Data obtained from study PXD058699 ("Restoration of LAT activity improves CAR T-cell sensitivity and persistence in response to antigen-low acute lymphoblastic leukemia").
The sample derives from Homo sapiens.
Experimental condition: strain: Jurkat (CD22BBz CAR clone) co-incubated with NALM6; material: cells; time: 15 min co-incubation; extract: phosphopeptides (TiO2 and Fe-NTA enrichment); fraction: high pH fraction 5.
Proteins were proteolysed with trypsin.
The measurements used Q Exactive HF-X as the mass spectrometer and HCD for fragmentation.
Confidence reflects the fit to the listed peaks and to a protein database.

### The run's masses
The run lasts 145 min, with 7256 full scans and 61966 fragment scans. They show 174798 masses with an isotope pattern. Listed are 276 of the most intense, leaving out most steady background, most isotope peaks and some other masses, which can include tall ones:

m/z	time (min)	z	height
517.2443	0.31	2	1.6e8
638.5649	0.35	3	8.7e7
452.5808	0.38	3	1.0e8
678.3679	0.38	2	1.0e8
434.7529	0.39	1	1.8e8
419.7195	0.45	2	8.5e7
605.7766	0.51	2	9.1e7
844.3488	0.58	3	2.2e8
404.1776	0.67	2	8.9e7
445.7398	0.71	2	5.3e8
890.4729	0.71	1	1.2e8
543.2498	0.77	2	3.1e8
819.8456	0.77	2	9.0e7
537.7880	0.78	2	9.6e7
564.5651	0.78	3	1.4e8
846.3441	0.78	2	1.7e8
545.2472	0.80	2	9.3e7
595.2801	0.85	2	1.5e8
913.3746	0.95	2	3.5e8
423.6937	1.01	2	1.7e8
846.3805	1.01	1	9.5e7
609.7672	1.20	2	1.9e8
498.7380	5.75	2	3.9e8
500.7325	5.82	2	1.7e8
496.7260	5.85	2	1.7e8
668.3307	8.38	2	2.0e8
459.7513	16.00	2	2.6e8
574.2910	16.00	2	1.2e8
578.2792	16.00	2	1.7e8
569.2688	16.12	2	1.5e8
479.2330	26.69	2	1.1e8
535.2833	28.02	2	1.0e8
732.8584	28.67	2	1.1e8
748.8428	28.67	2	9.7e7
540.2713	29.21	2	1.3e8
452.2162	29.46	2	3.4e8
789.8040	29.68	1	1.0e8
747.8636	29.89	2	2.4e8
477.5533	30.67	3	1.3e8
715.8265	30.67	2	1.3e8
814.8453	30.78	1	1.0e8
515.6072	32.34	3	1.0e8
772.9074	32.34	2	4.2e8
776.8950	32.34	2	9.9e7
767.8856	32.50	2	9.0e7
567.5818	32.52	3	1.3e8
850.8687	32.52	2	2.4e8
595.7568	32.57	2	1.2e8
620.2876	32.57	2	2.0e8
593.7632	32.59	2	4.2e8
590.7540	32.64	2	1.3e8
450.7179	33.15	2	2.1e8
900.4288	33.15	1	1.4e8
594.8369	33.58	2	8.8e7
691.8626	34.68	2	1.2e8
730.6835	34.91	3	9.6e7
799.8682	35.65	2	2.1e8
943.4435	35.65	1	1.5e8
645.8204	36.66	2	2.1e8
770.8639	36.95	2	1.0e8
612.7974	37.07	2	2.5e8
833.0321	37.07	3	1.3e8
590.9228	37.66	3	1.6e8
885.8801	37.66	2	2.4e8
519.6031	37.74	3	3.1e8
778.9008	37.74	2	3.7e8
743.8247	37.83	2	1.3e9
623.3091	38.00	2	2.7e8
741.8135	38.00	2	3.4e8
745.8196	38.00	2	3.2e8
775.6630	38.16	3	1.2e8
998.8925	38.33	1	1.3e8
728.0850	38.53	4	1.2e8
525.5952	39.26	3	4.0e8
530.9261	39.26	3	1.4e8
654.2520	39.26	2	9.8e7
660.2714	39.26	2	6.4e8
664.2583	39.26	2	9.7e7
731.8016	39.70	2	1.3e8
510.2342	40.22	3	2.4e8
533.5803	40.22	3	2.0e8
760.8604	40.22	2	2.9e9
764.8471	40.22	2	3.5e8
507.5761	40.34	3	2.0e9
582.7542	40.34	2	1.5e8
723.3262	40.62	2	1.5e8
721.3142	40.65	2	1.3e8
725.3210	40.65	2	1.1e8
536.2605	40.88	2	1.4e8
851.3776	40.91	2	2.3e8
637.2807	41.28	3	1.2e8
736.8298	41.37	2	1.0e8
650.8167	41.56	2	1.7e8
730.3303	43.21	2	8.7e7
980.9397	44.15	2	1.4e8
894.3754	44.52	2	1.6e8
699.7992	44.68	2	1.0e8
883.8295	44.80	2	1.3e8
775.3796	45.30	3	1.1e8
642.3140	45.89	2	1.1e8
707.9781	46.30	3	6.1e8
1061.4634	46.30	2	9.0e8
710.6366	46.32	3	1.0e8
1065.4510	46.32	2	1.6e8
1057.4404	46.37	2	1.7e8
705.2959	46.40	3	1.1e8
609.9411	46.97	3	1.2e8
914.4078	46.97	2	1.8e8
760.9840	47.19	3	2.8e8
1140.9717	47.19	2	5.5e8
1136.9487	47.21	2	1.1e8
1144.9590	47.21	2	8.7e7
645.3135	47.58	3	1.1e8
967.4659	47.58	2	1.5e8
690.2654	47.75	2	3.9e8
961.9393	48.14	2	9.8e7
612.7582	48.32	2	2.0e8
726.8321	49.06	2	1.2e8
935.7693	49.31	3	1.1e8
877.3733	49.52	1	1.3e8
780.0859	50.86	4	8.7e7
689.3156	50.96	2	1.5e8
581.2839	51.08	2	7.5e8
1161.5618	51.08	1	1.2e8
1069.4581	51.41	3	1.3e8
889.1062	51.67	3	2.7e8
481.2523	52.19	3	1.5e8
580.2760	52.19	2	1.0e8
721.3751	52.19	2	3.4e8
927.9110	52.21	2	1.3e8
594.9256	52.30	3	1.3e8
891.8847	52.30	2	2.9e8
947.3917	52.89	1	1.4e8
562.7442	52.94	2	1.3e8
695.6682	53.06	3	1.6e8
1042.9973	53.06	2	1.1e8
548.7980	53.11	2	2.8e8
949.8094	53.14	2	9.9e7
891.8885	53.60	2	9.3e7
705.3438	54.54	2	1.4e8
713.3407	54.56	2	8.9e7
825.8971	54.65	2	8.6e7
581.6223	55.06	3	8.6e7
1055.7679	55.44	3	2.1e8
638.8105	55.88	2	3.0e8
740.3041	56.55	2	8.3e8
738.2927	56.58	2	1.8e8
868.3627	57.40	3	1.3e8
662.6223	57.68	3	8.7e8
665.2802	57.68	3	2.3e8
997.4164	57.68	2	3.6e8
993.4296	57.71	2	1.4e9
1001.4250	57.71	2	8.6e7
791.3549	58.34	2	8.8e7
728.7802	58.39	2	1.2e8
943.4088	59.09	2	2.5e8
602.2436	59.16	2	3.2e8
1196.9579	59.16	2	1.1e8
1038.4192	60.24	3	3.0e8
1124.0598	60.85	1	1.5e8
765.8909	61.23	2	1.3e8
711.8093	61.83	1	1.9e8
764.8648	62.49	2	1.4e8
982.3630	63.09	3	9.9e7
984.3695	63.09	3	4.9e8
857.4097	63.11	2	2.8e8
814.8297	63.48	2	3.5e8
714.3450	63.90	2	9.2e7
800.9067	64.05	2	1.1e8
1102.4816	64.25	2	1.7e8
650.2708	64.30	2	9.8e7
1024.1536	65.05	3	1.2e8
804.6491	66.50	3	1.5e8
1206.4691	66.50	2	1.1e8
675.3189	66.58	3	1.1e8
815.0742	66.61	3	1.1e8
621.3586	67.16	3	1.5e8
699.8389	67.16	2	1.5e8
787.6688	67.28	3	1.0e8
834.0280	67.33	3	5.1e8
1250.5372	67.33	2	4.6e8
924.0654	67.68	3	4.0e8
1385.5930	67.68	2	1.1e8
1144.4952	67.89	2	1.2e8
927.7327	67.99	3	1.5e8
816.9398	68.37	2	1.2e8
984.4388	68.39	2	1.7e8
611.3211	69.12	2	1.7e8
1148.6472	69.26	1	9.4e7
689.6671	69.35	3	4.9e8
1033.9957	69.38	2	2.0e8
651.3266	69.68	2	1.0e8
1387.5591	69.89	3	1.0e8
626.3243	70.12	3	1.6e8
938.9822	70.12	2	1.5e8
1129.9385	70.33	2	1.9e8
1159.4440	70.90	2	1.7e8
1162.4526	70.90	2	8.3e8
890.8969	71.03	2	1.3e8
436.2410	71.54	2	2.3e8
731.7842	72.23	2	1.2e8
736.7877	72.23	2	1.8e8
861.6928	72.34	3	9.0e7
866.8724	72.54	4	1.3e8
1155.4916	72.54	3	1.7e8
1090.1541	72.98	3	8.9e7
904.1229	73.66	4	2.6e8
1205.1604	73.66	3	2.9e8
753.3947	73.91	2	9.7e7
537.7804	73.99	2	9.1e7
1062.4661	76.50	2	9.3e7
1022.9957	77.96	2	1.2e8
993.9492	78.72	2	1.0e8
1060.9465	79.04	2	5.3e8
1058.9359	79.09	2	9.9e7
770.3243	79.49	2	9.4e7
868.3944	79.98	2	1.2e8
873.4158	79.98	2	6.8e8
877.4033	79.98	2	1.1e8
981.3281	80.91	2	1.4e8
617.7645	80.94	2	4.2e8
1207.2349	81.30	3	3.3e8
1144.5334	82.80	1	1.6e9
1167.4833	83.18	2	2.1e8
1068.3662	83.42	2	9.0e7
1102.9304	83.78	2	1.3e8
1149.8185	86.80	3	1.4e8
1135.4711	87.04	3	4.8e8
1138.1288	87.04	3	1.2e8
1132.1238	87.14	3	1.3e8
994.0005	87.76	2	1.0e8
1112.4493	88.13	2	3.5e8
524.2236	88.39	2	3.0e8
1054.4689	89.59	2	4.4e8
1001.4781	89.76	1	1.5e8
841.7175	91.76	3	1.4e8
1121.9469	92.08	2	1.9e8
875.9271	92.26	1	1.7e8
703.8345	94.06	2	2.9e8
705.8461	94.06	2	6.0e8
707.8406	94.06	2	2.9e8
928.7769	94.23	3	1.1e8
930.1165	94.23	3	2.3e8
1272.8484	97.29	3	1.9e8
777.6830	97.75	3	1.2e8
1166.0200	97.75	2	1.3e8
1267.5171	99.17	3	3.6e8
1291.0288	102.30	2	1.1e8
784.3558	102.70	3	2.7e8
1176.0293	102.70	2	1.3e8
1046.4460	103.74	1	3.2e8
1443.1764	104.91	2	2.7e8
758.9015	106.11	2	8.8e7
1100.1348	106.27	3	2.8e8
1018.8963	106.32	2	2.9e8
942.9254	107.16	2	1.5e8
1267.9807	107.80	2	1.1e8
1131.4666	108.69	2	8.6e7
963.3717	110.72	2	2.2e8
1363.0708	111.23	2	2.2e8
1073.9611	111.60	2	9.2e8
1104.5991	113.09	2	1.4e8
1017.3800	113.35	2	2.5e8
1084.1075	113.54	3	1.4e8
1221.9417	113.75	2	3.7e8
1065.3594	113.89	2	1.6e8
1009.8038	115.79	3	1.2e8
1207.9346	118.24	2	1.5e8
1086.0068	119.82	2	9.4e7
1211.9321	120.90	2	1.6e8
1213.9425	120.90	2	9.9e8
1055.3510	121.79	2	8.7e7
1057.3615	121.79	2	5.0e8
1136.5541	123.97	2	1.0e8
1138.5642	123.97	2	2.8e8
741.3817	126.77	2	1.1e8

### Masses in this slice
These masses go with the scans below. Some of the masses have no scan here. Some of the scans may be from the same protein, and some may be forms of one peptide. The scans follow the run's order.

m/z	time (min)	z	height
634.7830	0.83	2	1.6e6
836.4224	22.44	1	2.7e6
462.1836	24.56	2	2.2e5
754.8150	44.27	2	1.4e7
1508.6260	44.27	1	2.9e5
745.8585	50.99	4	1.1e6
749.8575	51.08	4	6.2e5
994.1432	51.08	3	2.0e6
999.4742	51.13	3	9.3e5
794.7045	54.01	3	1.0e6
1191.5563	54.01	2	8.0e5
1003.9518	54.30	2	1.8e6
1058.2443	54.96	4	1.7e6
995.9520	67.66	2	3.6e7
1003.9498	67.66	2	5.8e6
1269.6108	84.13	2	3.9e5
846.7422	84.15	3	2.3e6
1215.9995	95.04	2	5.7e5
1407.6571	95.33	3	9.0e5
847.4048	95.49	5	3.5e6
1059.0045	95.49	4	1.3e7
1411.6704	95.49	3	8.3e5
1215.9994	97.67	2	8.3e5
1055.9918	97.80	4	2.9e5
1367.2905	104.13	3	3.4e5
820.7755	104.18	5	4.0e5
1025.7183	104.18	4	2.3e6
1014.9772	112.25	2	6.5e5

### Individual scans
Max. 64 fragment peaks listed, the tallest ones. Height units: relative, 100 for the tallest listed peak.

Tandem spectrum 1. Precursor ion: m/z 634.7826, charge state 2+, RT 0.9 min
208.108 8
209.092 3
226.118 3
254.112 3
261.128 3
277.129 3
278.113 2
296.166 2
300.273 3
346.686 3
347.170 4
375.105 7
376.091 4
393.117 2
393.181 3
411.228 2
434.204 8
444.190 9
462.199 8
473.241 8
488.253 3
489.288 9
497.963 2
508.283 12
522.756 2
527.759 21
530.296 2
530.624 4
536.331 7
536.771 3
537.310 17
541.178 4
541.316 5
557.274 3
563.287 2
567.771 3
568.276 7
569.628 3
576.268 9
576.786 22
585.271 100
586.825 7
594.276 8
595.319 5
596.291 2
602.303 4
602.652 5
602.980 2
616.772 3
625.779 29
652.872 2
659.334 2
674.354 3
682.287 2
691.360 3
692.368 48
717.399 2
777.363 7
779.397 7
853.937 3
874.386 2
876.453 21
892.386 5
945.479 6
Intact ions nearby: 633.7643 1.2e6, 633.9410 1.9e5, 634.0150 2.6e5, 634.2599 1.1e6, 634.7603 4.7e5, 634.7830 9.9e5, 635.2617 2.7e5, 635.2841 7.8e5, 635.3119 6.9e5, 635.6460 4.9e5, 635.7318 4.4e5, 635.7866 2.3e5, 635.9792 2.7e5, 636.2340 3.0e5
Proposed sequence: QPS[+79.9663]PSPSPTER[+6.0201] (99%)
What each peak is:
- b2-H2O, 208.108
- b2-NH3, 209.092
- b2, 226.118
- y6++, 346.686
- b3-H2O, 375.105
- b3-NH3, 376.091
- b3, 393.117
- y3, 411.228
- y9-H3PO4++, 473.241
- y4, 508.283
- b6-H3PO4, 576.268
- y5, 595.319
- parent-H2O++, 625.779
- y6-H2O, 674.354
- y6, 692.368
- y7, 779.397
- y8, 876.453
- y9-H3PO4, 945.479

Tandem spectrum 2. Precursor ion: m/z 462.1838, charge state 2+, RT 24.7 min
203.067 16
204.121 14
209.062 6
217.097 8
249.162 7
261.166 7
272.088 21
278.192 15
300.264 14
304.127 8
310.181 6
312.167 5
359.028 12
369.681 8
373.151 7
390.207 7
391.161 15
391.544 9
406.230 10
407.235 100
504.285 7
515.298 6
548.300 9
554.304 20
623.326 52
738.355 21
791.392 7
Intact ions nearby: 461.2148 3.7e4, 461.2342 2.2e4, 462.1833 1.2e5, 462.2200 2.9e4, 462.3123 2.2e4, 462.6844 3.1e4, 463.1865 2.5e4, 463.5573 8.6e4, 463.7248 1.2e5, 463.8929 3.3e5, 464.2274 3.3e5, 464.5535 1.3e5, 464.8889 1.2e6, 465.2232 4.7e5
Proposed sequence: SDS[+79.9663]FPER[+6.0201] (99%)
What each peak is:
- b2, 203.067
- b3-H3PO4, 272.088
- y2, 310.181
- y5-H3PO4++, 312.167
- y6-H3PO4++, 369.681
- y3-NH3, 390.207
- y3, 407.235
- y4, 554.304
- y5-H3PO4, 623.326
- y6-H3PO4, 738.355

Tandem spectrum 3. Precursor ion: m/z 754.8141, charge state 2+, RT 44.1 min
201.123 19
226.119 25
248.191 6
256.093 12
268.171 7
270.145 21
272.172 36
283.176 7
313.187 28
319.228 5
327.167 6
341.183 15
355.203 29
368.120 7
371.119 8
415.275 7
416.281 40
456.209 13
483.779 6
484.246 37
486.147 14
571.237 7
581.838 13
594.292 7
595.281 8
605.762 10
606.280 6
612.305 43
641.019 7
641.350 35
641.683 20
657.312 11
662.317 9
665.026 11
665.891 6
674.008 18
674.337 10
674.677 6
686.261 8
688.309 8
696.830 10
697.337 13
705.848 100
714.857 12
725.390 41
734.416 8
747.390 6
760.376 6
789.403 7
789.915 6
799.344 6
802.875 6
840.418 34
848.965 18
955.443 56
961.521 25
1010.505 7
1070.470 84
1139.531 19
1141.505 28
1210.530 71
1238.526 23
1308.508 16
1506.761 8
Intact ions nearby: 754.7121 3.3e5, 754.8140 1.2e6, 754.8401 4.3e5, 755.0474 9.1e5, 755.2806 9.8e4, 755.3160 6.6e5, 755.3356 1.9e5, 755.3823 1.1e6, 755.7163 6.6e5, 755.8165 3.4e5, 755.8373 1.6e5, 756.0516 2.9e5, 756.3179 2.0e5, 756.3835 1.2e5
Proposed sequence: SIS[+79.9663]ADDDLQESSR[+6.0201] (99%)
What each peak is:
- b2, 201.123
- y2, 268.171
- b3-H3PO4, 270.145
- b4-H3PO4, 341.183
- y3, 355.203
- b3, 368.120
- b5-H3PO4, 456.209
- y4, 484.246
- b6-H3PO4, 571.237
- y5-H2O, 594.292
- y5-NH3, 595.281
- y11-H3PO4++, 605.762
- y5, 612.305
- b7-H3PO4, 686.261
- y6, 725.390
- b8-H3PO4, 799.344
- y7, 840.418
- y8, 955.443
- y9, 1070.470
- y10, 1141.505
- y11-H3PO4, 1210.530
- y11, 1308.508

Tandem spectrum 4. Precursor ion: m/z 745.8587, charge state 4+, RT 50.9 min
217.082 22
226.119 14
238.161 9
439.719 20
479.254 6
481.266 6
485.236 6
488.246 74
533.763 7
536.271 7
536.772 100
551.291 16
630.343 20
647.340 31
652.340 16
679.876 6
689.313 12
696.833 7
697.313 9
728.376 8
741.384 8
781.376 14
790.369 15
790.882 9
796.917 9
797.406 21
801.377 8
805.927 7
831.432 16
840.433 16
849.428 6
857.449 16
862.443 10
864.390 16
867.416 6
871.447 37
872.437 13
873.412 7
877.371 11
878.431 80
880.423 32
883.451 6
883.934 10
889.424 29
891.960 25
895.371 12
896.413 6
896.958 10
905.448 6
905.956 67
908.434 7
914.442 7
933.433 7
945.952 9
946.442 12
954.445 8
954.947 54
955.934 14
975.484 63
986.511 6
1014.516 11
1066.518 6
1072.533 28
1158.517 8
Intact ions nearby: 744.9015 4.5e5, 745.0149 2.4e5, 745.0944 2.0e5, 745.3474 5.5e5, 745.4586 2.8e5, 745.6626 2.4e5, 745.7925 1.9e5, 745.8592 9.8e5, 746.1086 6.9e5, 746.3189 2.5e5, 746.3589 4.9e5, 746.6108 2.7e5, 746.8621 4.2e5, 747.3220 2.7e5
Proposed sequence: S[+79.9663]PR[+6.0201]PQQDPAR[+6.0201]PQEPTMPPPETPSEGR[+6.0201] (90%)
What each peak is:
- internal-SE, 217.082
- internal-PQ, 226.119
- y2, 238.161
- y8++, 439.719
- y9++, 488.246
- y10++, 536.772
- y5, 551.291
- y6, 652.340
- internal-PR[+6.0201]PQQD, 728.376
- b13-H3PO4++, 741.384
- y7, 781.376
- b13++, 790.369
- b7-H3PO4, 797.406
- b15-H3PO4++, 840.433
- b7-H2O, 877.371
- y8, 878.431
- b15-H2O++, 880.423
- b15++, 889.424
- b7, 895.371
- b16-H3PO4++, 905.956
- b16-H2O++, 945.952
- b16-NH3++, 946.442
- b16++, 954.947
- y9, 975.484
- y10, 1072.533

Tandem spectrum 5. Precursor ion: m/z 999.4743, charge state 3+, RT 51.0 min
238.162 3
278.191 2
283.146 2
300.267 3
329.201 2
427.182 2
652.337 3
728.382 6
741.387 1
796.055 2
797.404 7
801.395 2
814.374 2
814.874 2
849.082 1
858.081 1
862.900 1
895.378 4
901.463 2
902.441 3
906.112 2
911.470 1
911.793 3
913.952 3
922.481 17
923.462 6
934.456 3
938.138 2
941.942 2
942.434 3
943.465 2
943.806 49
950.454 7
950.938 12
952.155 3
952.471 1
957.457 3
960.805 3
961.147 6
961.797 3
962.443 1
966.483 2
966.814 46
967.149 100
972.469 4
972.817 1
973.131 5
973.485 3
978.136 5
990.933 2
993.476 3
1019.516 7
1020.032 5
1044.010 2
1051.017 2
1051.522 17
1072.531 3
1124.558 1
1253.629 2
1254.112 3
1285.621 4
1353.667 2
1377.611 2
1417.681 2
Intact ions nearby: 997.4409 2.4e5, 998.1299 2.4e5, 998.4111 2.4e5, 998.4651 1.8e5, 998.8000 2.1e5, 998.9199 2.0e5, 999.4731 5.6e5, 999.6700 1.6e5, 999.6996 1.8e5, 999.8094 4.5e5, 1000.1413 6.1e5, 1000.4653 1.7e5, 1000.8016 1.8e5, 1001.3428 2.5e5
Relative to scan 4, this peptide measures about 16.00 Da heavier. Shared peaks include that scan's b7, y2, y6 and y10.
Proposed sequence: S[+79.9663]PR[+6.0201]PQQDPAR[+6.0201]PQEPTM[+15.9949]PPPETPSEGR[+6.0201] (60%)
What each peak is:
- y2, 238.162
- b3-H3PO4, 329.201
- b3, 427.182
- y6, 652.337
- internal-PR[+6.0201]PQQD, 728.382
- b13-H3PO4++, 741.387
- b7-H3PO4, 797.404
- b7, 895.378
- b16-H3PO4++, 913.952
- y25+++, 943.806
- y9-H2O, 957.457
- parent-H3PO4+++, 966.814
- parent-H3PO4+++ iso1, 967.149
- parent-H2O+++, 993.476
- y19++, 1051.522
- y10, 1072.531
- y23-CH4SO++, 1253.629
- y23++, 1285.621
- y13, 1417.681

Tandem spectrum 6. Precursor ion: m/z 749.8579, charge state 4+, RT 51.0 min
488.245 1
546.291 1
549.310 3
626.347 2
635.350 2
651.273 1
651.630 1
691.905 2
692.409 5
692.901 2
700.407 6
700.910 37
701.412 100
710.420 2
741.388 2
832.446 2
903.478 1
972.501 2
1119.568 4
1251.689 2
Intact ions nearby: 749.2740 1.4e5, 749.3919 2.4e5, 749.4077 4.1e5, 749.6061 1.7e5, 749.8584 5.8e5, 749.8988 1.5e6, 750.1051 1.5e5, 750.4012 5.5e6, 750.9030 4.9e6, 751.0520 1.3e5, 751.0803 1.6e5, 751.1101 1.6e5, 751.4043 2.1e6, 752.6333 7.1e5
Proposed sequence: S[+79.9663]PR[+6.0201]PQQDPAR[+6.0201]PQEPTM[+15.9949]PPPETPSEGR[+6.0201] (40%)
What each peak is:
- y9++, 488.245
- b13-H3PO4++, 741.388

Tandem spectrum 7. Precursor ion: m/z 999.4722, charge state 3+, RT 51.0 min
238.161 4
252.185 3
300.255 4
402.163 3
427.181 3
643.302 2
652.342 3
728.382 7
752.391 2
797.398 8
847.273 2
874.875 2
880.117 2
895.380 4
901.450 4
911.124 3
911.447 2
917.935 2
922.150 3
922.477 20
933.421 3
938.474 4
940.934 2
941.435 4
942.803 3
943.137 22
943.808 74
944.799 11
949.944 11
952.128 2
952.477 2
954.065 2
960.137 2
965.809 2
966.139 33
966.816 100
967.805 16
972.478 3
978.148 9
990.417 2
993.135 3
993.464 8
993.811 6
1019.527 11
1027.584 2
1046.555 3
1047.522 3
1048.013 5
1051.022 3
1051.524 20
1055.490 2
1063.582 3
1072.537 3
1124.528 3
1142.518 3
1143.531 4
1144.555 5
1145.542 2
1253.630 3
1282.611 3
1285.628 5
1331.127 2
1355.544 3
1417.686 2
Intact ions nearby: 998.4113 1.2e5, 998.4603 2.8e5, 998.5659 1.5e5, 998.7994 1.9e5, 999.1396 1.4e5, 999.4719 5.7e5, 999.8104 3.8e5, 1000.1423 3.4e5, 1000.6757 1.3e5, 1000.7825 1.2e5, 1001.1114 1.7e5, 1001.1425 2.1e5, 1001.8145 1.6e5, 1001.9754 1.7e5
Compared with scan 4, the neutral mass is about 15.99 Da heavier. Shared peaks include scan 4's b7, y2, y6 and y10.
Proposed sequence: S[+79.9663]PR[+6.0201]PQQDPAR[+6.0201]PQEPTM[+15.9949]PPPETPSEGR[+6.0201] (60%)
What each peak is:
- y2, 238.161
- b3, 427.181
- y6, 652.342
- internal-PR[+6.0201]PQQD, 728.382
- b7-H3PO4, 797.398
- b7, 895.380
- y25+++, 943.808
- parent-H3PO4+++, 966.816
- parent-CH4SO+++, 978.148
- parent-H2O+++, 993.464
- parent-NH3+++, 993.811
- y19-CH4SO++, 1019.527
- y19++, 1051.524
- y10, 1072.537
- y23-CH4SO++, 1253.630
- y23++, 1285.628
- y13, 1417.686

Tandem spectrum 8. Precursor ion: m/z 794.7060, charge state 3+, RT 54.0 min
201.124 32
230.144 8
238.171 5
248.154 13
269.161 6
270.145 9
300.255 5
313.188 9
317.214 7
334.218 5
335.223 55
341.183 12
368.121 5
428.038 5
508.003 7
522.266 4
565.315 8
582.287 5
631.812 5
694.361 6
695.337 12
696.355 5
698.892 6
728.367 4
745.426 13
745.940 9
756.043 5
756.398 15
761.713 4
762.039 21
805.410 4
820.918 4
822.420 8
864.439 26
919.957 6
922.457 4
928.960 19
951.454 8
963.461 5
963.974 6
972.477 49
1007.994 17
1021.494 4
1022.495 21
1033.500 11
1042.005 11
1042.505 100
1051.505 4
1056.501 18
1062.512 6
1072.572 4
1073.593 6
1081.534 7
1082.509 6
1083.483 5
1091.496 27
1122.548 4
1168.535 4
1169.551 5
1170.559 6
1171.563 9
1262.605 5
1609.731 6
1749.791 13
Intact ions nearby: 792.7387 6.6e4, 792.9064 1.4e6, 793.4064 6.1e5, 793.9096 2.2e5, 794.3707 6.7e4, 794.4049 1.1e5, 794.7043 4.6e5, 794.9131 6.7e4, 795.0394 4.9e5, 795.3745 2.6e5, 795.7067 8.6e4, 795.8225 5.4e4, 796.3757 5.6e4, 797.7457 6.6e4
Proposed sequence: TVS[+79.9663]ASESEDR[+6.0201]LVAEQETEPSK[+4.0251] (99%)
What each peak is:
- b2, 201.124
- y2, 238.171
- b3-H3PO4, 270.145
- y3-H2O, 317.214
- y3, 335.223
- b4-H3PO4, 341.183
- b3, 368.121
- y5, 565.315
- b11-H3PO4++, 582.287
- y6, 694.361
- y12++, 698.892
- y13++, 756.398
- parent-H3PO4+++, 762.039
- y14++, 820.918
- y7, 822.420
- y15++, 864.439
- y16-H2O++, 919.957
- y16++, 928.960
- y8, 951.454
- y17-H2O++, 963.461
- y17-NH3++, 963.974
- y17++, 972.477
- y18++, 1007.994
- y9, 1022.495
- y19-H3PO4++, 1042.505
- y19++, 1091.496

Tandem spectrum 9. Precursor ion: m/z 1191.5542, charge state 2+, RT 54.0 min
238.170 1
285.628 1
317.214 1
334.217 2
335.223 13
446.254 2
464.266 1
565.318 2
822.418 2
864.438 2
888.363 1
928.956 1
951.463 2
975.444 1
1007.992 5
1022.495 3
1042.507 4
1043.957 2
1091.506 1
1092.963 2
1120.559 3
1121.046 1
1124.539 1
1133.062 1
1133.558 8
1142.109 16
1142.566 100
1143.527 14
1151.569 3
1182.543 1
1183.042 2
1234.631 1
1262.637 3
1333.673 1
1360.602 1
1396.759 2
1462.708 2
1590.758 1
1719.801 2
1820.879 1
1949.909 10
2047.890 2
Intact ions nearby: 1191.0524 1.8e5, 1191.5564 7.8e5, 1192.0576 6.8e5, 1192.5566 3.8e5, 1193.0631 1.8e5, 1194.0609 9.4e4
Same neutral mass as scan 8, at another charge and at about the same time. The peaks in common include that scan's y5, y7, y8, y9, y15++, y16++, y18++ and y19++.
Proposed sequence: TVS[+79.9663]ASESEDR[+6.0201]LVAEQETEPSK[+4.0251] (90%)
What each peak is:
- y2, 238.170
- y3-H2O, 317.214
- y3, 335.223
- y4-H2O, 446.254
- y4, 464.266
- y5, 565.318
- y7, 822.418
- y15++, 864.438
- b9-H3PO4, 888.363
- y16++, 928.956
- y8, 951.463
- b18-H3PO4++, 975.444
- y18++, 1007.992
- y9, 1022.495
- y19-H3PO4++, 1042.507
- y19++, 1091.506
- parent-H3PO4++, 1142.566
- parent-H2O++, 1182.543
- parent-NH3++, 1183.042
- y11, 1234.631
- b12-H3PO4, 1262.637
- b13-H3PO4, 1333.673
- b12, 1360.602
- y12, 1396.759
- b14-H3PO4, 1462.708
- b15-H3PO4, 1590.758
- b16-H3PO4, 1719.801
- b17-H3PO4, 1820.879
- b18-H3PO4, 1949.909
- b18, 2047.890

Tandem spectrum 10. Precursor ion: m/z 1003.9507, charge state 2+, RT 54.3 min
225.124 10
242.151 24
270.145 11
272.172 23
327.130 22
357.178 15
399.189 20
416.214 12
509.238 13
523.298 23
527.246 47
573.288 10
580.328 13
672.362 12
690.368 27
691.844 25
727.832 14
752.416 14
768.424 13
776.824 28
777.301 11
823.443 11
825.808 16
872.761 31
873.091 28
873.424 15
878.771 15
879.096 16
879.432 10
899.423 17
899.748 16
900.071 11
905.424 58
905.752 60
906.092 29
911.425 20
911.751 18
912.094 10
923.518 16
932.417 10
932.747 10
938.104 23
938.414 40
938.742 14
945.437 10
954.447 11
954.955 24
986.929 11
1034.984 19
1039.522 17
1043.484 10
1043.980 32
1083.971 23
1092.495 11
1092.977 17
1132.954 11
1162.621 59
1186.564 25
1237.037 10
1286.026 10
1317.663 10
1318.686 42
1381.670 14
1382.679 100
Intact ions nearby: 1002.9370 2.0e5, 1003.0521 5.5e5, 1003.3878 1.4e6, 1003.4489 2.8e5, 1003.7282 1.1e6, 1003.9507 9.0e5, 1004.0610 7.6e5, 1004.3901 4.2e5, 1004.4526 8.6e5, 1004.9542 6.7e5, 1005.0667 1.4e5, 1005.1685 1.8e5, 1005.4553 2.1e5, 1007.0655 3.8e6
Proposed sequence: S[+79.9663]LSEQPVM[+15.9949]DTATATEQAK[+4.0251] (80%); SLS[+79.9663]EQPVM[+15.9949]DTATATEQAK[+4.0251] (10%)
What each peak is under the best match:
- b3-H3PO4, 270.145
- b4-H3PO4, 399.189
- b5-H3PO4, 527.246
- y5, 580.328
- y13++, 691.844
- y7, 752.416
- y8, 823.443
- parent-H3PO4++, 954.955
- y10, 1039.522
- y11, 1186.564
- y13-CH4SO, 1318.686
- y13, 1382.679

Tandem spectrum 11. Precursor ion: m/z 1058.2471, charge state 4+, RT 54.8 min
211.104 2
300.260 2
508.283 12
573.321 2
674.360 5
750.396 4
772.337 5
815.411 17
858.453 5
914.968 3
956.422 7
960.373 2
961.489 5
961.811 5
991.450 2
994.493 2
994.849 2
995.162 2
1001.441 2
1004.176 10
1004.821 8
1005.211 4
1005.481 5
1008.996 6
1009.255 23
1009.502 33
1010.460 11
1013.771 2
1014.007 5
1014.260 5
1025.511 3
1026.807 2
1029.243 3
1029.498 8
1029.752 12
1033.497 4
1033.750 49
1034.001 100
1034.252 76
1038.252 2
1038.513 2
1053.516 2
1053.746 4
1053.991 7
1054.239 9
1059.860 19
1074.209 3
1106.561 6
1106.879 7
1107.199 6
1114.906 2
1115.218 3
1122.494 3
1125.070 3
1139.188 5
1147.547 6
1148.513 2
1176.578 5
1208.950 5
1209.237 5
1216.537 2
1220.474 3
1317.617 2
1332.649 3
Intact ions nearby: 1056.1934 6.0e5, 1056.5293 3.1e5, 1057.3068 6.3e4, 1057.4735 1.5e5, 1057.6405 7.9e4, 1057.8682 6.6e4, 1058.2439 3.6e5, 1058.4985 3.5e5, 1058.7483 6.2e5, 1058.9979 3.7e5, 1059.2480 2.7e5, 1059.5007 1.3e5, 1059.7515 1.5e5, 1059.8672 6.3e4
Proposed sequence: SPR[+6.0201]PQQDPAR[+6.0201]PQEPTMPPPETPSEGR[+6.0201]QPS[+79.9663]PSPS[+79.9663]PTER[+6.0201] (80%)
What each peak is:
- y4, 508.283
- b10++, 573.321
- y6-H3PO4, 674.360
- b13++, 750.396
- y6, 772.337
- b7, 815.411
- y8-H3PO4, 858.453
- b16++, 914.968
- y8, 956.422
- b26+++, 961.489
- b27+++, 1004.176
- parent-H3PO4++++, 1033.750
- parent-H3PO4++++ iso1, 1034.001
- parent-H3PO4++++ iso2, 1034.252
- parent-H2O++++, 1053.746
- parent-NH3++++, 1053.991
- parent-NH3++++ iso1, 1054.239
- y10-H3PO4, 1122.494
- b20++, 1125.070
- y30+++, 1139.188
- y10, 1220.474

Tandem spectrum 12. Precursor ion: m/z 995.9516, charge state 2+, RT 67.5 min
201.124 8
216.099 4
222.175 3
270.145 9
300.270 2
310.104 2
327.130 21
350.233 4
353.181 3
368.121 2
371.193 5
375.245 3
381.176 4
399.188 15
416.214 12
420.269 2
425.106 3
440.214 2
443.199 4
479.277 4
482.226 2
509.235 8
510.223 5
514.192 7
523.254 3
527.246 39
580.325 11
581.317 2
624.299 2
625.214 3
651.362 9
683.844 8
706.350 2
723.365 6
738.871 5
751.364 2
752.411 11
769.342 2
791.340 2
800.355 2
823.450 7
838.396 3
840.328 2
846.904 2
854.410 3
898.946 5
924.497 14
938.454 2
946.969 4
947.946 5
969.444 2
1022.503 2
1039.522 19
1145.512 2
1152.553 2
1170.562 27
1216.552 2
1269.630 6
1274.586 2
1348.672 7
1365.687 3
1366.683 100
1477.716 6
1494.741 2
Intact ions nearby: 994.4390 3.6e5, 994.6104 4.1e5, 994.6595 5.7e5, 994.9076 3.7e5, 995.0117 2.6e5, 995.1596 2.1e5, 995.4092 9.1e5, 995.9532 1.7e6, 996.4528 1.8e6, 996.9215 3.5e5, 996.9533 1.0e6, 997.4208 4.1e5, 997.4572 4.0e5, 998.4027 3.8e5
Proposed sequence: SLS[+79.9663]EQPVMDTATATEQAK[+4.0251] (98%)
What each peak is:
- b2, 201.124
- y2, 222.175
- b3-H3PO4, 270.145
- y3, 350.233
- b3, 368.121
- b4-H3PO4, 399.188
- internal-S[+79.9663]EQ, 425.106
- internal-PVMD, 443.199
- y4, 479.277
- b5-H3PO4, 527.246
- y5, 580.325
- b6-H3PO4, 624.299
- y6, 651.362
- y13++, 683.844
- b7-H3PO4, 723.365
- y14-H2O++, 738.871
- y7, 752.411
- y8, 823.450
- y16-H3PO4++, 846.904
- b8-H3PO4, 854.410
- y9, 924.497
- parent-H3PO4++, 946.969
- b9-H3PO4, 969.444
- y10-NH3, 1022.503
- y10, 1039.522
- y11-H2O, 1152.553
- y11, 1170.562
- y12, 1269.630
- y13-H2O, 1348.672
- y13, 1366.683
- y14-NH3, 1477.716
- y14, 1494.741

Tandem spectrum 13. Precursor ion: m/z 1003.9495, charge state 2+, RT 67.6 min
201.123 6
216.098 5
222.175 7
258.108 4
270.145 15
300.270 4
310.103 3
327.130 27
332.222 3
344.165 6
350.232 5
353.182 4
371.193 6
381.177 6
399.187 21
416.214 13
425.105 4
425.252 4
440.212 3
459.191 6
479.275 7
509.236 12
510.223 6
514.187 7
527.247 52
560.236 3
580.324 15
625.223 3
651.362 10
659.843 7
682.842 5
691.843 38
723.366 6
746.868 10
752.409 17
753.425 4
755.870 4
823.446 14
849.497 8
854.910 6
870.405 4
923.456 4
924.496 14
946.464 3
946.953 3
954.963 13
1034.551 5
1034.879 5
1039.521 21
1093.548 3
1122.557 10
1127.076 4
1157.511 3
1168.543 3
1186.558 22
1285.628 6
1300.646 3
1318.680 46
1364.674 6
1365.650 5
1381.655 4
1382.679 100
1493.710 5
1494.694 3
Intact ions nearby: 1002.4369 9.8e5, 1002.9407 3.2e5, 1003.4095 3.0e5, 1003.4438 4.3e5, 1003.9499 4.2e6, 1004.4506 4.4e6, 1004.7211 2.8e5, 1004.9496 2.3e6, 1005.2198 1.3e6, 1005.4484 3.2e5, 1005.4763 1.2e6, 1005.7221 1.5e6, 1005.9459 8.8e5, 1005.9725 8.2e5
Compared with scan 12, this peptide measures about 16.00 Da heavier. Shared peaks include scan 12's y3, y4, y5, y6, y7, y8, y9 and y10. Moved by the same mass, divided by the ion's charge: scan 12's y11 to 1186.558, y12 to 1285.628, y13 to 1382.679, y13++ to 691.843.
Proposed sequence: SLS[+79.9663]EQPVM[+15.9949]DTATATEQAK[+4.0251] (98%)
What each peak is:
- b2, 201.123
- y2, 222.175
- internal-EQ, 258.108
- b3-H3PO4, 270.145
- y3-H2O, 332.222
- internal-PVM[+15.9949], 344.165
- y3, 350.232
- b4-H3PO4, 399.187
- internal-S[+79.9663]EQ, 425.105
- internal-PVM[+15.9949]D, 459.191
- y4, 479.275
- b5-H3PO4, 527.247
- internal-PVM[+15.9949]DT, 560.236
- y5, 580.324
- b5, 625.223
- y6, 651.362
- y13-CH4SO++, 659.843
- y13-H2O++, 682.842
- y13++, 691.843
- b7-H3PO4, 723.366
- y14-H2O++, 746.868
- y7, 752.409
- y14++, 755.870
- y8, 823.446
- y16-H3PO4++, 854.910
- b8-H3PO4, 870.405
- y9, 924.496
- parent-H3PO4++, 954.963
- y10, 1039.521
- y11-CH4SO, 1122.557
- b11-H3PO4, 1157.511
- y11-H2O, 1168.543
- y11, 1186.558
- y12, 1285.628
- y13-CH4SO, 1318.680
- y13-H2O, 1364.674
- y13-NH3, 1365.650
- y13, 1382.679
- y14-NH3, 1493.710

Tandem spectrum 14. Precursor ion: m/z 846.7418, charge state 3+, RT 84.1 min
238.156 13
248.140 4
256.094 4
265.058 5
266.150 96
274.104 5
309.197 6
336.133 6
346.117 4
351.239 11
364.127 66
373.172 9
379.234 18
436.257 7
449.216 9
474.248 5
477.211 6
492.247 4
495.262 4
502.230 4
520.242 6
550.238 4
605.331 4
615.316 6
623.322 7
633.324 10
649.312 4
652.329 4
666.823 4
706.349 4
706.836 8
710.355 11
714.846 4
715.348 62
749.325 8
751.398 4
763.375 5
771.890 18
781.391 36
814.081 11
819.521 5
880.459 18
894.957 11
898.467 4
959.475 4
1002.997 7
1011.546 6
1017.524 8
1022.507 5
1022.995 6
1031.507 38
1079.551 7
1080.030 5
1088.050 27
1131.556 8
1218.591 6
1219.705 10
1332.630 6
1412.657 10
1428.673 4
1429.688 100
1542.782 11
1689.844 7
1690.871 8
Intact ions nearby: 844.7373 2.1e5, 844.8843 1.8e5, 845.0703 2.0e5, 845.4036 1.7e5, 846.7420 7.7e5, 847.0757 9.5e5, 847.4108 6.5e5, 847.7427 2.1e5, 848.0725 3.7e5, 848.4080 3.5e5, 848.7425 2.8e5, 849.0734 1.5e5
Proposed sequence: S[+79.9663]PVIGSEVFLPNSNHVASGAGEAGR[+6.0201] (99%)
What each peak is:
- internal-GSE-H2O, 256.094
- b2, 265.058
- b3-H3PO4, 266.150
- internal-GSE, 274.104
- y3, 309.197
- a3, 336.133
- b3-H2O, 346.117
- b3, 364.127
- internal-GSEV, 373.172
- b4-H3PO4, 379.234
- b5-H3PO4, 436.257
- a4, 449.216
- b4, 477.211
- y5, 495.262
- internal-PNSNH, 550.238
- y7, 623.322
- b7-H3PO4, 652.329
- y14++, 666.823
- y15-H2O++, 706.349
- y15-NH3++, 706.836
- y8, 710.355
- y15++, 715.348
- b8-H3PO4, 751.398
- y9-H2O, 763.375
- y16++, 771.890
- y9, 781.391
- parent-H3PO4+++, 814.081
- y10, 880.459
- y18++, 894.957
- b9-H3PO4, 898.467
- y19++, 959.475
- y20++, 1002.997
- b10-H3PO4, 1011.546
- y11, 1017.524
- y21-H2O++, 1022.507
- y21-NH3++, 1022.995
- y21++, 1031.507
- y22++, 1088.050
- y12, 1131.556
- y13, 1218.591
- y14, 1332.630
- y15-NH3, 1412.657
- y15, 1429.688
- y16, 1542.782
- y17, 1689.844

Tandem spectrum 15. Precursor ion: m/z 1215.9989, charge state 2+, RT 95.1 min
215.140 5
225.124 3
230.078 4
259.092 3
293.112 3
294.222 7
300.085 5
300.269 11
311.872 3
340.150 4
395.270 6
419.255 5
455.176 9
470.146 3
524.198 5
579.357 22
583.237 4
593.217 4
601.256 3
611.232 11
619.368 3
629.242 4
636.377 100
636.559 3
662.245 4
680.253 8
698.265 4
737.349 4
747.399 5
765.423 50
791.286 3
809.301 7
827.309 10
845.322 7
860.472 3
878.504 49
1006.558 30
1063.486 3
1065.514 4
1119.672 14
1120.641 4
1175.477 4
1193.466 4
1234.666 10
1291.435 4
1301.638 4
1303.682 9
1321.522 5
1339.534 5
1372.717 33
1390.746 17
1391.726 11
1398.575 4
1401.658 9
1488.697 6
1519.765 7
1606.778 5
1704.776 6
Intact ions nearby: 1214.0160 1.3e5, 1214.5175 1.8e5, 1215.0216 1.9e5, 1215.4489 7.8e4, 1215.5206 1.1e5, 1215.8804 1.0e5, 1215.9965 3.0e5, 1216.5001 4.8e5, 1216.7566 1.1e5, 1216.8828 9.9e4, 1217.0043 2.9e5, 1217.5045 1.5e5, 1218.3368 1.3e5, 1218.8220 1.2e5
Proposed sequence: ELDDS[+79.9663]SSESS[+79.9663]DLQLEGPSTLR[+6.0201] (60%); ELDDSS[+79.9663]SESS[+79.9663]DLQLEGPSTLR[+6.0201] (35%)
What each peak is under the best match:
- a2, 215.140
- b2-H2O, 225.124
- y2, 294.222
- b3-H2O, 340.150
- y3, 395.270
- b4-H2O, 455.176
- y5, 579.357
- b6-H3PO4, 629.242
- y6, 636.377
- y7-H2O, 747.399
- y7, 765.423
- b8-H3PO4, 845.322
- y8, 878.504
- y9, 1006.558
- y11, 1234.666
- y12-H3PO4, 1303.682
- y13-H3PO4, 1390.746
- y12, 1401.658
- y13, 1488.697
- y14-H3PO4, 1519.765
- y15-H3PO4, 1606.778
- y15, 1704.776

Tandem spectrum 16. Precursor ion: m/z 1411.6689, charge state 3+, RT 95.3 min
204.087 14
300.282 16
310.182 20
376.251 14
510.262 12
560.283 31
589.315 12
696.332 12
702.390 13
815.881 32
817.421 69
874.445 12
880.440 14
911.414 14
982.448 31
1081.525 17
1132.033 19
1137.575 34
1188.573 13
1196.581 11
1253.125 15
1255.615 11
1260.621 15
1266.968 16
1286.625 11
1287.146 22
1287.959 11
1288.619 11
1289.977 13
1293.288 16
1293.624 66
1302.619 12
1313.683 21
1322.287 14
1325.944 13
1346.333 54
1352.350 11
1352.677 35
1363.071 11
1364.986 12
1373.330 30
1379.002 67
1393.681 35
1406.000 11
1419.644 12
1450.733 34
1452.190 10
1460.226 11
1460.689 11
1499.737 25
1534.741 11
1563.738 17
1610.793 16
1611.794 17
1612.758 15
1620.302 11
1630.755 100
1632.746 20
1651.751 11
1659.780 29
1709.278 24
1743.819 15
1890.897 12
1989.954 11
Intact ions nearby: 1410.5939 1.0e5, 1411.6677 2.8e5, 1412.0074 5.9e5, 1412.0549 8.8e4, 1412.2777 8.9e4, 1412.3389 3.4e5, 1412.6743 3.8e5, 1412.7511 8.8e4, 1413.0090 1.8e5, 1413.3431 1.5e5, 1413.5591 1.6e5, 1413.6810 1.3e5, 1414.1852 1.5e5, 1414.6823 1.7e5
Proposed sequence: AVSPPHLDGPPS[+79.9663]PR[+6.0201]S[+79.9663]PVIGSEVFLPNSNHVASGAGEAEER[+6.0201] (90%)
What each peak is:
- y2, 310.182
- y4, 510.262
- internal-PPHLD, 560.283
- b6, 589.315
- y6, 696.332
- b7, 702.390
- y16++, 815.881
- b8, 817.421
- b9, 874.445
- b17-H3PO4++, 880.440
- y9, 911.414
- y10, 982.448
- y11, 1081.525
- y22++, 1132.033
- b12-H3PO4, 1137.575
- y23++, 1188.573
- b23-H3PO4++, 1196.581
- b24-H3PO4++, 1253.125
- y25++, 1286.625
- b24-NH3++, 1293.624
- y37+++, 1325.944
- parent-H3PO4+++, 1379.002
- parent-NH3+++, 1406.000
- y14, 1419.644
- y28-H3PO4++, 1450.733
- y28++, 1499.737
- b15-H3PO4, 1563.738
- y16-H2O, 1612.758
- y16, 1630.755
- y32-H3PO4++, 1659.780
- y17, 1743.819
- y18, 1890.897
- y19, 1989.954

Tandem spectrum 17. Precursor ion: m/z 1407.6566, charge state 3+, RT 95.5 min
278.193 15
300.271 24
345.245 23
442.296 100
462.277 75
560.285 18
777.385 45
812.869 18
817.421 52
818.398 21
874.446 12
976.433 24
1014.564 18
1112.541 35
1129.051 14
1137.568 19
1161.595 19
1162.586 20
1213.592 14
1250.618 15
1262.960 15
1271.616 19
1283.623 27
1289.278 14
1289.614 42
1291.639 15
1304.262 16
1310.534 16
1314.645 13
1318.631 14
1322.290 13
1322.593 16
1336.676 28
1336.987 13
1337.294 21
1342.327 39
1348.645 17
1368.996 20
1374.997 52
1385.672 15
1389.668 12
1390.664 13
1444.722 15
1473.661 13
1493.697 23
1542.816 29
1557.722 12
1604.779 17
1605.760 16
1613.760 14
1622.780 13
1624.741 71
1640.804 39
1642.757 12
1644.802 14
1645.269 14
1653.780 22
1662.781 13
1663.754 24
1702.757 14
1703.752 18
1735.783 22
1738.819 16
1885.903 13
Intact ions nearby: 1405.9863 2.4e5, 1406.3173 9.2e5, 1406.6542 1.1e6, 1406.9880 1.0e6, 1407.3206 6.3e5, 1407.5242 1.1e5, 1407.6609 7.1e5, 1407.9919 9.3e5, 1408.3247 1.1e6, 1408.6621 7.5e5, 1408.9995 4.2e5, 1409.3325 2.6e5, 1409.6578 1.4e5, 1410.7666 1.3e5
Relative to scan 16, the neutral mass is about 12.04 Da lighter. Recurring here: that scan's b8 and b9. Shifted by that mass, divided by the ion's charge: that scan's y28++ to 1493.697.
Proposed sequence: AVSPPHLDGPPS[+79.9663]PRS[+79.9663]PVIGSEVFLPNSNHVASGAGEAEER (55%)
What each peak is:
- internal-PPHLD, 560.285
- y16++, 812.869
- b8, 817.421
- b9, 874.446
- y10, 976.433
- b12-H3PO4, 1137.568
- y25++, 1283.623
- parent-H3PO4+++, 1374.997
- y28-H3PO4++, 1444.722
- y28++, 1493.697
- b15-H3PO4, 1557.722
- y16, 1624.741
- y32-H3PO4++, 1653.780
- y32++, 1702.757
- b37-H2O++, 1885.903

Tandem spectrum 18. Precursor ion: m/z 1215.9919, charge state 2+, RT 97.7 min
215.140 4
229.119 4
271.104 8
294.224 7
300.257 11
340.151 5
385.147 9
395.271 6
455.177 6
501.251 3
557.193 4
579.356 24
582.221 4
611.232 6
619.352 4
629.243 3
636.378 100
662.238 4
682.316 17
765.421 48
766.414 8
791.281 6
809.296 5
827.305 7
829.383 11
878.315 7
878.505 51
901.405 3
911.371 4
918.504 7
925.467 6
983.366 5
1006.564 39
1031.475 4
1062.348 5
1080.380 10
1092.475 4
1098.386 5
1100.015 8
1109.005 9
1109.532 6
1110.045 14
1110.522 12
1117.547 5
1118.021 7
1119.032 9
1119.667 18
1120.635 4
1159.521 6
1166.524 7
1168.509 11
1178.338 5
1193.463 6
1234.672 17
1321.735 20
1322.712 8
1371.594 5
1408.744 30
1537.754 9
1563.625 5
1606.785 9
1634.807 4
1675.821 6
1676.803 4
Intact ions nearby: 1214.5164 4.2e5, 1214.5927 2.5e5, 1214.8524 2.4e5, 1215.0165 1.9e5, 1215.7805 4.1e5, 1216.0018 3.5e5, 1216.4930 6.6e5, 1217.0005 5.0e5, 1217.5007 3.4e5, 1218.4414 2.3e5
Proposed sequence: ELDDS[+79.9663]SS[+79.9663]ESSDLQLEGPSTLR[+6.0201] (45%); ELDDSS[+79.9663]S[+79.9663]ESSDLQLEGPSTLR[+6.0201] (40%)
What each peak is under the best match:
- a2, 215.140
- internal-LD, 229.119
- y2, 294.224
- b3-H2O, 340.151
- y3, 395.271
- b4-H2O, 455.177
- y5, 579.356
- y6-NH3, 619.352
- b6-H3PO4, 629.243
- y6, 636.378
- y7, 765.421
- y8, 878.505
- y9, 1006.564
- y11, 1234.672
- y13, 1408.744

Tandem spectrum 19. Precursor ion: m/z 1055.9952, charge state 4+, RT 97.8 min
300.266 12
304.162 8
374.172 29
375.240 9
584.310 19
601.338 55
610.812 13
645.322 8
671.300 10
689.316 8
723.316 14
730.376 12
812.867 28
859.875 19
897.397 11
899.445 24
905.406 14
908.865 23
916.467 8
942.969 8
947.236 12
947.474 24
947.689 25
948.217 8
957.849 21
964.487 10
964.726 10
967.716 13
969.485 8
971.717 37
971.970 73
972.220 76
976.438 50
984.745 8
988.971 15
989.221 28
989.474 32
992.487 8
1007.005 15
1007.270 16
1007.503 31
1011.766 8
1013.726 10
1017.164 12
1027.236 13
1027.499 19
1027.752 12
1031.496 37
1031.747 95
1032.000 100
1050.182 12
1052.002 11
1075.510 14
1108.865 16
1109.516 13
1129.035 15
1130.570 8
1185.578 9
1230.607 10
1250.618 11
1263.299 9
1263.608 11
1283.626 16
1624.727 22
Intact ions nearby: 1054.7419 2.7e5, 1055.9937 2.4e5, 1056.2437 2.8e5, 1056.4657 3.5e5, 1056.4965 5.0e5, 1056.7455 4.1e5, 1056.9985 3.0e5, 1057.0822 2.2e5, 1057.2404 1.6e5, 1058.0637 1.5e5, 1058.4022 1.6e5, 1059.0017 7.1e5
Proposed sequence: AVS[+79.9663]PPHLDGPPSPRS[+79.9663]PVIGSEVFLPNSNHVASGAGEAEER (45%); AVS[+79.9663]PPHLDGPPS[+79.9663]PRSPVIGSEVFLPNSNHVASGAGEAEER (40%)
What each peak is under the best match:
- y2, 304.162
- y16++, 812.867
- b8, 897.397
- y9, 905.406
- y18++, 942.969
- y37++++, 971.717
- y37++++ iso1, 971.970
- y37++++ iso2, 972.220
- y10, 976.438
- y19++, 992.487
- parent-H3PO4++++, 1031.496
- parent-H3PO4++++ iso1, 1031.747
- parent-H3PO4++++ iso2, 1032.000
- y11, 1075.510
- y32+++, 1108.865
- y22++, 1129.035
- y23++, 1185.578
- y35+++, 1230.607
- b37+++, 1263.608
- y25++, 1283.626
- y16, 1624.727

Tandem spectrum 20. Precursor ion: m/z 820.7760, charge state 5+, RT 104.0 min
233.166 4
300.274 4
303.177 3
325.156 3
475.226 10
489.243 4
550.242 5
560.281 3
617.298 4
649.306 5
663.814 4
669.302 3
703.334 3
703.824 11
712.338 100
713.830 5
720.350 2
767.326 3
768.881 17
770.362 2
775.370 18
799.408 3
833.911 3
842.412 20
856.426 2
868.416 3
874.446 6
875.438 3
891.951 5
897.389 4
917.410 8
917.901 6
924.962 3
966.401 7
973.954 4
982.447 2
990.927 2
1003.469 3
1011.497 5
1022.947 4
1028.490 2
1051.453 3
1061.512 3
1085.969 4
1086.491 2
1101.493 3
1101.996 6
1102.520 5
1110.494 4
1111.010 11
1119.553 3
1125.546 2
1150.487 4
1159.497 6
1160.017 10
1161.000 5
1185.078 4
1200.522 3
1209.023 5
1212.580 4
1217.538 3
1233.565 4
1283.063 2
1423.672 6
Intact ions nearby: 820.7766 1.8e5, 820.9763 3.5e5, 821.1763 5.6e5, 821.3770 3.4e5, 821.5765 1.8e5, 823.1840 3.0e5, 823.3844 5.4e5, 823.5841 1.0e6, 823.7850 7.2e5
Proposed sequence: AVS[+79.9663]PPHLDGPPS[+79.9663]PRS[+79.9663]PVIGSEVFLPNSNHVASGAGEAGR (90%)
What each peak is:
- y3, 303.177
- y15+++, 475.226
- y5, 489.243
- internal-PNSNH, 550.242
- y6, 560.281
- y7, 617.298
- internal-PNSNHV, 649.306
- y14++, 663.814
- y15-H2O++, 703.334
- y15-NH3++, 703.824
- y15++, 712.338
- y16++, 768.881
- y9, 775.370
- b8-H3PO4, 799.408
- y17-NH3++, 833.911
- y17++, 842.412
- b9-H3PO4, 856.426
- y10, 874.446
- y18++, 891.951
- b8, 897.389
- b17-H3PO4++, 917.410
- b17++, 966.401
- b18-H3PO4++, 973.954
- y11, 1011.497
- b18++, 1022.947
- y21++, 1028.490
- b10, 1051.453
- b20-H2O++, 1085.969
- b21-H3PO4++, 1110.494
- y12, 1125.546
- b21-H2O++, 1150.487
- b21++, 1159.497
- b22-NH3++, 1200.522
- b22++, 1209.023
- y13, 1212.580
- b12-H3PO4, 1217.538
- b23-H3PO4++, 1233.565
- y15, 1423.672

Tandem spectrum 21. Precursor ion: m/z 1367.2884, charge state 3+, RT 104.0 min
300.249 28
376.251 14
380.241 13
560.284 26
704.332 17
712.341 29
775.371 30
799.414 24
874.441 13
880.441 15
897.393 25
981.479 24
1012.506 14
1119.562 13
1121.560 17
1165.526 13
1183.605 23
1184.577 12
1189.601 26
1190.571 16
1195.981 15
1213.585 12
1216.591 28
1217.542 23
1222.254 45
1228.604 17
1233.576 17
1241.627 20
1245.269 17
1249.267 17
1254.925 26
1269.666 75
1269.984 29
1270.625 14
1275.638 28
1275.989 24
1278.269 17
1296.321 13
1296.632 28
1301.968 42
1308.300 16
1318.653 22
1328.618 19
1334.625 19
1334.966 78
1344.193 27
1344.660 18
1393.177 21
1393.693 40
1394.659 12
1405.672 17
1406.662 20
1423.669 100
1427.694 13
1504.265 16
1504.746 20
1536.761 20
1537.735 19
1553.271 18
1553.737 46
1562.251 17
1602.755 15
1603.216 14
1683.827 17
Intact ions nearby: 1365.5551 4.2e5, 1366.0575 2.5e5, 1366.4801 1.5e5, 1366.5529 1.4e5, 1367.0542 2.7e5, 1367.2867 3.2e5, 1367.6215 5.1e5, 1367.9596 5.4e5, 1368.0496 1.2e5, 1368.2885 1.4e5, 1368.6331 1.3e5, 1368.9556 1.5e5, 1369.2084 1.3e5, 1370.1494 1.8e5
The same neutral mass as scan 20, at another charge and at about the same time. Recurring here: scan 20's b8, y6, y9, y10, y15 and y15++.
Proposed sequence: AVS[+79.9663]PPHLDGPPS[+79.9663]PRS[+79.9663]PVIGSEVFLPNSNHVASGAGEAGR (65%); AVS[+79.9663]PPHLDGPPS[+79.9663]PRSPVIGS[+79.9663]EVFLPNSNHVASGAGEAGR (15%)
What each peak is under the best match:
- y6, 560.284
- y8, 704.332
- y15++, 712.341
- y9, 775.371
- b8-H3PO4, 799.414
- y10, 874.441
- b8, 897.393
- b12-H3PO4, 1217.542
- b23-H3PO4++, 1233.576
- y36+++, 1254.925
- parent-H3PO4+++, 1334.625
- parent-H3PO4+++ iso1, 1334.966
- y27-H3PO4++, 1344.193
- y26++, 1344.660
- y27++, 1393.177
- y15-H2O, 1405.672
- y15-NH3, 1406.662
- y15, 1423.669
- y28-H3PO4++, 1427.694
- y16, 1536.761
- y31-H3PO4++, 1553.271
- y17, 1683.827

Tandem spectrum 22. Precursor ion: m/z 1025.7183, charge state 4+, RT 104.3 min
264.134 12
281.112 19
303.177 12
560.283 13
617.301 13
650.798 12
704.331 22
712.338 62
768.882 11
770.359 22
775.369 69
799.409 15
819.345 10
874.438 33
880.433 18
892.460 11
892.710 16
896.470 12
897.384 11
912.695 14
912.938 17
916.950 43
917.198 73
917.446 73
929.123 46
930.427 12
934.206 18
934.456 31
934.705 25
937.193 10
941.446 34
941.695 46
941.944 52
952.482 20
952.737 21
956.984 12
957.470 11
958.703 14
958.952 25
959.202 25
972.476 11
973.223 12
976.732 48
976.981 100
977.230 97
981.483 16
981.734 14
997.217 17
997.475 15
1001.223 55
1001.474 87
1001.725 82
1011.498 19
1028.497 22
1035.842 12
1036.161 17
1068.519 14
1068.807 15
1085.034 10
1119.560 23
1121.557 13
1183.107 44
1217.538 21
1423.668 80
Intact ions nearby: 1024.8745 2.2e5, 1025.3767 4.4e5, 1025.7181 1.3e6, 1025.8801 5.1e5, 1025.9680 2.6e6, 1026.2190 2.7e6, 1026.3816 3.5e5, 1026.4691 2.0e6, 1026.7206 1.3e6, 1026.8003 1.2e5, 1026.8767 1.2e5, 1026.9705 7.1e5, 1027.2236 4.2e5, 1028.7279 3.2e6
Same neutral mass as scan 20, at another charge and at about the same time. The peaks in common include scan 20's y7, y9, y10, y11, y15, y15++, y16++ and y21++.
Proposed sequence: AVS[+79.9663]PPHLDGPPS[+79.9663]PRS[+79.9663]PVIGSEVFLPNSNHVASGAGEAGR (80%)
What each peak is:
- y3, 303.177
- y6, 560.283
- y7, 617.301
- y8, 704.331
- y15++, 712.338
- y16++, 768.882
- y9, 775.369
- b8-H3PO4, 799.409
- b15-H3PO4++, 819.345
- y10, 874.438
- b8, 897.384
- y27+++, 929.123
- y36++++, 941.446
- y36++++ iso1, 941.695
- y36++++ iso2, 941.944
- parent-H3PO4++++, 1001.223
- parent-H3PO4++++ iso1, 1001.474
- parent-H3PO4++++ iso2, 1001.725
- y11, 1011.498
- y21++, 1028.497
- y22++, 1085.034
- y24++, 1183.107
- b12-H3PO4, 1217.538
- y15, 1423.668

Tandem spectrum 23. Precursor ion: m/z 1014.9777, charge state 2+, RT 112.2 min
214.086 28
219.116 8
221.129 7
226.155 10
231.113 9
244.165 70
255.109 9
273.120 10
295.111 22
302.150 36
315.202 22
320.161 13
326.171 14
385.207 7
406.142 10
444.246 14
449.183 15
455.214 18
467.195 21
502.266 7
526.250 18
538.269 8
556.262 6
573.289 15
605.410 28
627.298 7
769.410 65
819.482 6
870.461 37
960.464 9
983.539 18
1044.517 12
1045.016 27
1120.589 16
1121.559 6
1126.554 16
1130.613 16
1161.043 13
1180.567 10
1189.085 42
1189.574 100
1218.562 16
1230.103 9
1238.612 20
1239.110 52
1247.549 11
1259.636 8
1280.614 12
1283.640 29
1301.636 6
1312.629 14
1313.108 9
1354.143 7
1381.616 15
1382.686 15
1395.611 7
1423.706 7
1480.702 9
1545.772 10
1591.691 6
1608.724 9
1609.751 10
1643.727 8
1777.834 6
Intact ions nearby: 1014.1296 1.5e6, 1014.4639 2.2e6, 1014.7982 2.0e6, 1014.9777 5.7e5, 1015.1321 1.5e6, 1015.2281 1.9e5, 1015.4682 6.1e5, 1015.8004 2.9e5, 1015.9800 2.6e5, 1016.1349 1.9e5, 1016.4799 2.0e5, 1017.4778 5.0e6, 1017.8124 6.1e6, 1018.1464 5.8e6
Proposed sequence: GNTLYVYGEDMT[+79.9663]PTLLR[+6.0201] (90%)
What each peak is:
- b3-H2O, 255.109
- b3, 273.120
- internal-VYG, 320.161
- y5, 605.410
- y6-NH3, 769.410
- y7-H3PO4, 819.482
- y10-H3PO4, 1120.589
- y10, 1218.562
- y11-H3PO4, 1283.640
- y11, 1381.616
- y12-H3PO4, 1382.686
- y12, 1480.702
- y13-H3PO4, 1545.772
- y13, 1643.727

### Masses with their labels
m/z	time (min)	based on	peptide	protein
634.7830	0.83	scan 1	QPS[+79.9663]PSPSPTER[+6.0201]	PML
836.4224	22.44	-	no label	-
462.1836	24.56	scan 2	SDS[+79.9663]FPER[+6.0201]	NELFE
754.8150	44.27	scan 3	SIS[+79.9663]ADDDLQESSR[+6.0201]	NELFE
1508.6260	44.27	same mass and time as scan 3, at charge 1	SIS[+79.9663]ADDDLQESSR[+6.0201]	NELFE
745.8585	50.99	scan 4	S[+79.9663]PR[+6.0201]PQQDPAR[+6.0201]PQEPTMPPPETPSEGR[+6.0201]	PML
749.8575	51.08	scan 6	S[+79.9663]PR[+6.0201]PQQDPAR[+6.0201]PQEPTM[+15.9949]PPPETPSEGR[+6.0201] (only a guess)	PML, if the peptide is right
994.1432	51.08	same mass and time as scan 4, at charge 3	S[+79.9663]PR[+6.0201]PQQDPAR[+6.0201]PQEPTMPPPETPSEGR[+6.0201]	PML
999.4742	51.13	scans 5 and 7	S[+79.9663]PR[+6.0201]PQQDPAR[+6.0201]PQEPTM[+15.9949]PPPETPSEGR[+6.0201] (uncertain)	PML, if the peptide is right
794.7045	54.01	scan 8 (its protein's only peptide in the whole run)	TVS[+79.9663]ASESEDR[+6.0201]LVAEQETEPSK[+4.0251]	CCPG1 (rests on one peptide)
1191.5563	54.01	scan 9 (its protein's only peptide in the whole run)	TVS[+79.9663]ASESEDR[+6.0201]LVAEQETEPSK[+4.0251]	CCPG1 (rests on one peptide)
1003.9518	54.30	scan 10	S[+79.9663]LSEQPVM[+15.9949]DTATATEQAK[+4.0251] (site uncertain)	NELFE
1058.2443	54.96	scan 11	SPR[+6.0201]PQQDPAR[+6.0201]PQEPTMPPPETPSEGR[+6.0201]QPS[+79.9663]PSPS[+79.9663]PTER[+6.0201] (uncertain)	PML, if the peptide is right
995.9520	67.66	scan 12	SLS[+79.9663]EQPVMDTATATEQAK[+4.0251]	NELFE
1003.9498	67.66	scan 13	SLS[+79.9663]EQPVM[+15.9949]DTATATEQAK[+4.0251]	NELFE
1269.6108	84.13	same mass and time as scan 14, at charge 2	S[+79.9663]PVIGSEVFLPNSNHVASGAGEAGR[+6.0201]	a variant or close relative of PML
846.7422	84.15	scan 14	S[+79.9663]PVIGSEVFLPNSNHVASGAGEAGR[+6.0201]	a variant or close relative of PML
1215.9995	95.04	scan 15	ELDDS[+79.9663]SSESS[+79.9663]DLQLEGPSTLR[+6.0201] (site uncertain)	PML
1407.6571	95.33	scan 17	AVSPPHLDGPPS[+79.9663]PRS[+79.9663]PVIGSEVFLPNSNHVASGAGEAEER (uncertain)	PML, if the peptide is right
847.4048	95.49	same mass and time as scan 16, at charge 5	AVSPPHLDGPPS[+79.9663]PR[+6.0201]S[+79.9663]PVIGSEVFLPNSNHVASGAGEAEER[+6.0201]	PML
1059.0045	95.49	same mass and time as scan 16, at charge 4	AVSPPHLDGPPS[+79.9663]PR[+6.0201]S[+79.9663]PVIGSEVFLPNSNHVASGAGEAEER[+6.0201]	PML
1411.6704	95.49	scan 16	AVSPPHLDGPPS[+79.9663]PR[+6.0201]S[+79.9663]PVIGSEVFLPNSNHVASGAGEAEER[+6.0201]	PML
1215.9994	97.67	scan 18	ELDDS[+79.9663]SS[+79.9663]ESSDLQLEGPSTLR[+6.0201] (site uncertain)	PML
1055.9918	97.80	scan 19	AVS[+79.9663]PPHLDGPPSPRS[+79.9663]PVIGSEVFLPNSNHVASGAGEAEER (site uncertain)	PML
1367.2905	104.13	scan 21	AVS[+79.9663]PPHLDGPPS[+79.9663]PRS[+79.9663]PVIGSEVFLPNSNHVASGAGEAGR (uncertain)	a variant or close relative of PML, if the peptide is right
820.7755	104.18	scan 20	AVS[+79.9663]PPHLDGPPS[+79.9663]PRS[+79.9663]PVIGSEVFLPNSNHVASGAGEAGR	a variant or close relative of PML
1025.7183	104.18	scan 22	AVS[+79.9663]PPHLDGPPS[+79.9663]PRS[+79.9663]PVIGSEVFLPNSNHVASGAGEAGR (uncertain)	a variant or close relative of PML, if the peptide is right
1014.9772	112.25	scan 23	GNTLYVYGEDMT[+79.9663]PTLLR[+6.0201]	NELFE

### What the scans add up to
- Scans 1, 4, 14, 15, 16, 18, 19 and 20: 6 peptides of Protein PML (PML, P29590) or of its close relatives. Scans 5, 6, 7, 11, 17, 21 and 22 may belong here too.
- Scans 2, 3, 10, 12, 13 and 23: 4 peptides of Negative elongation factor E (NELFE, P18615). These scans cover residues 49-66, 113-125, 249-255 and 261-277 of its 380 residues.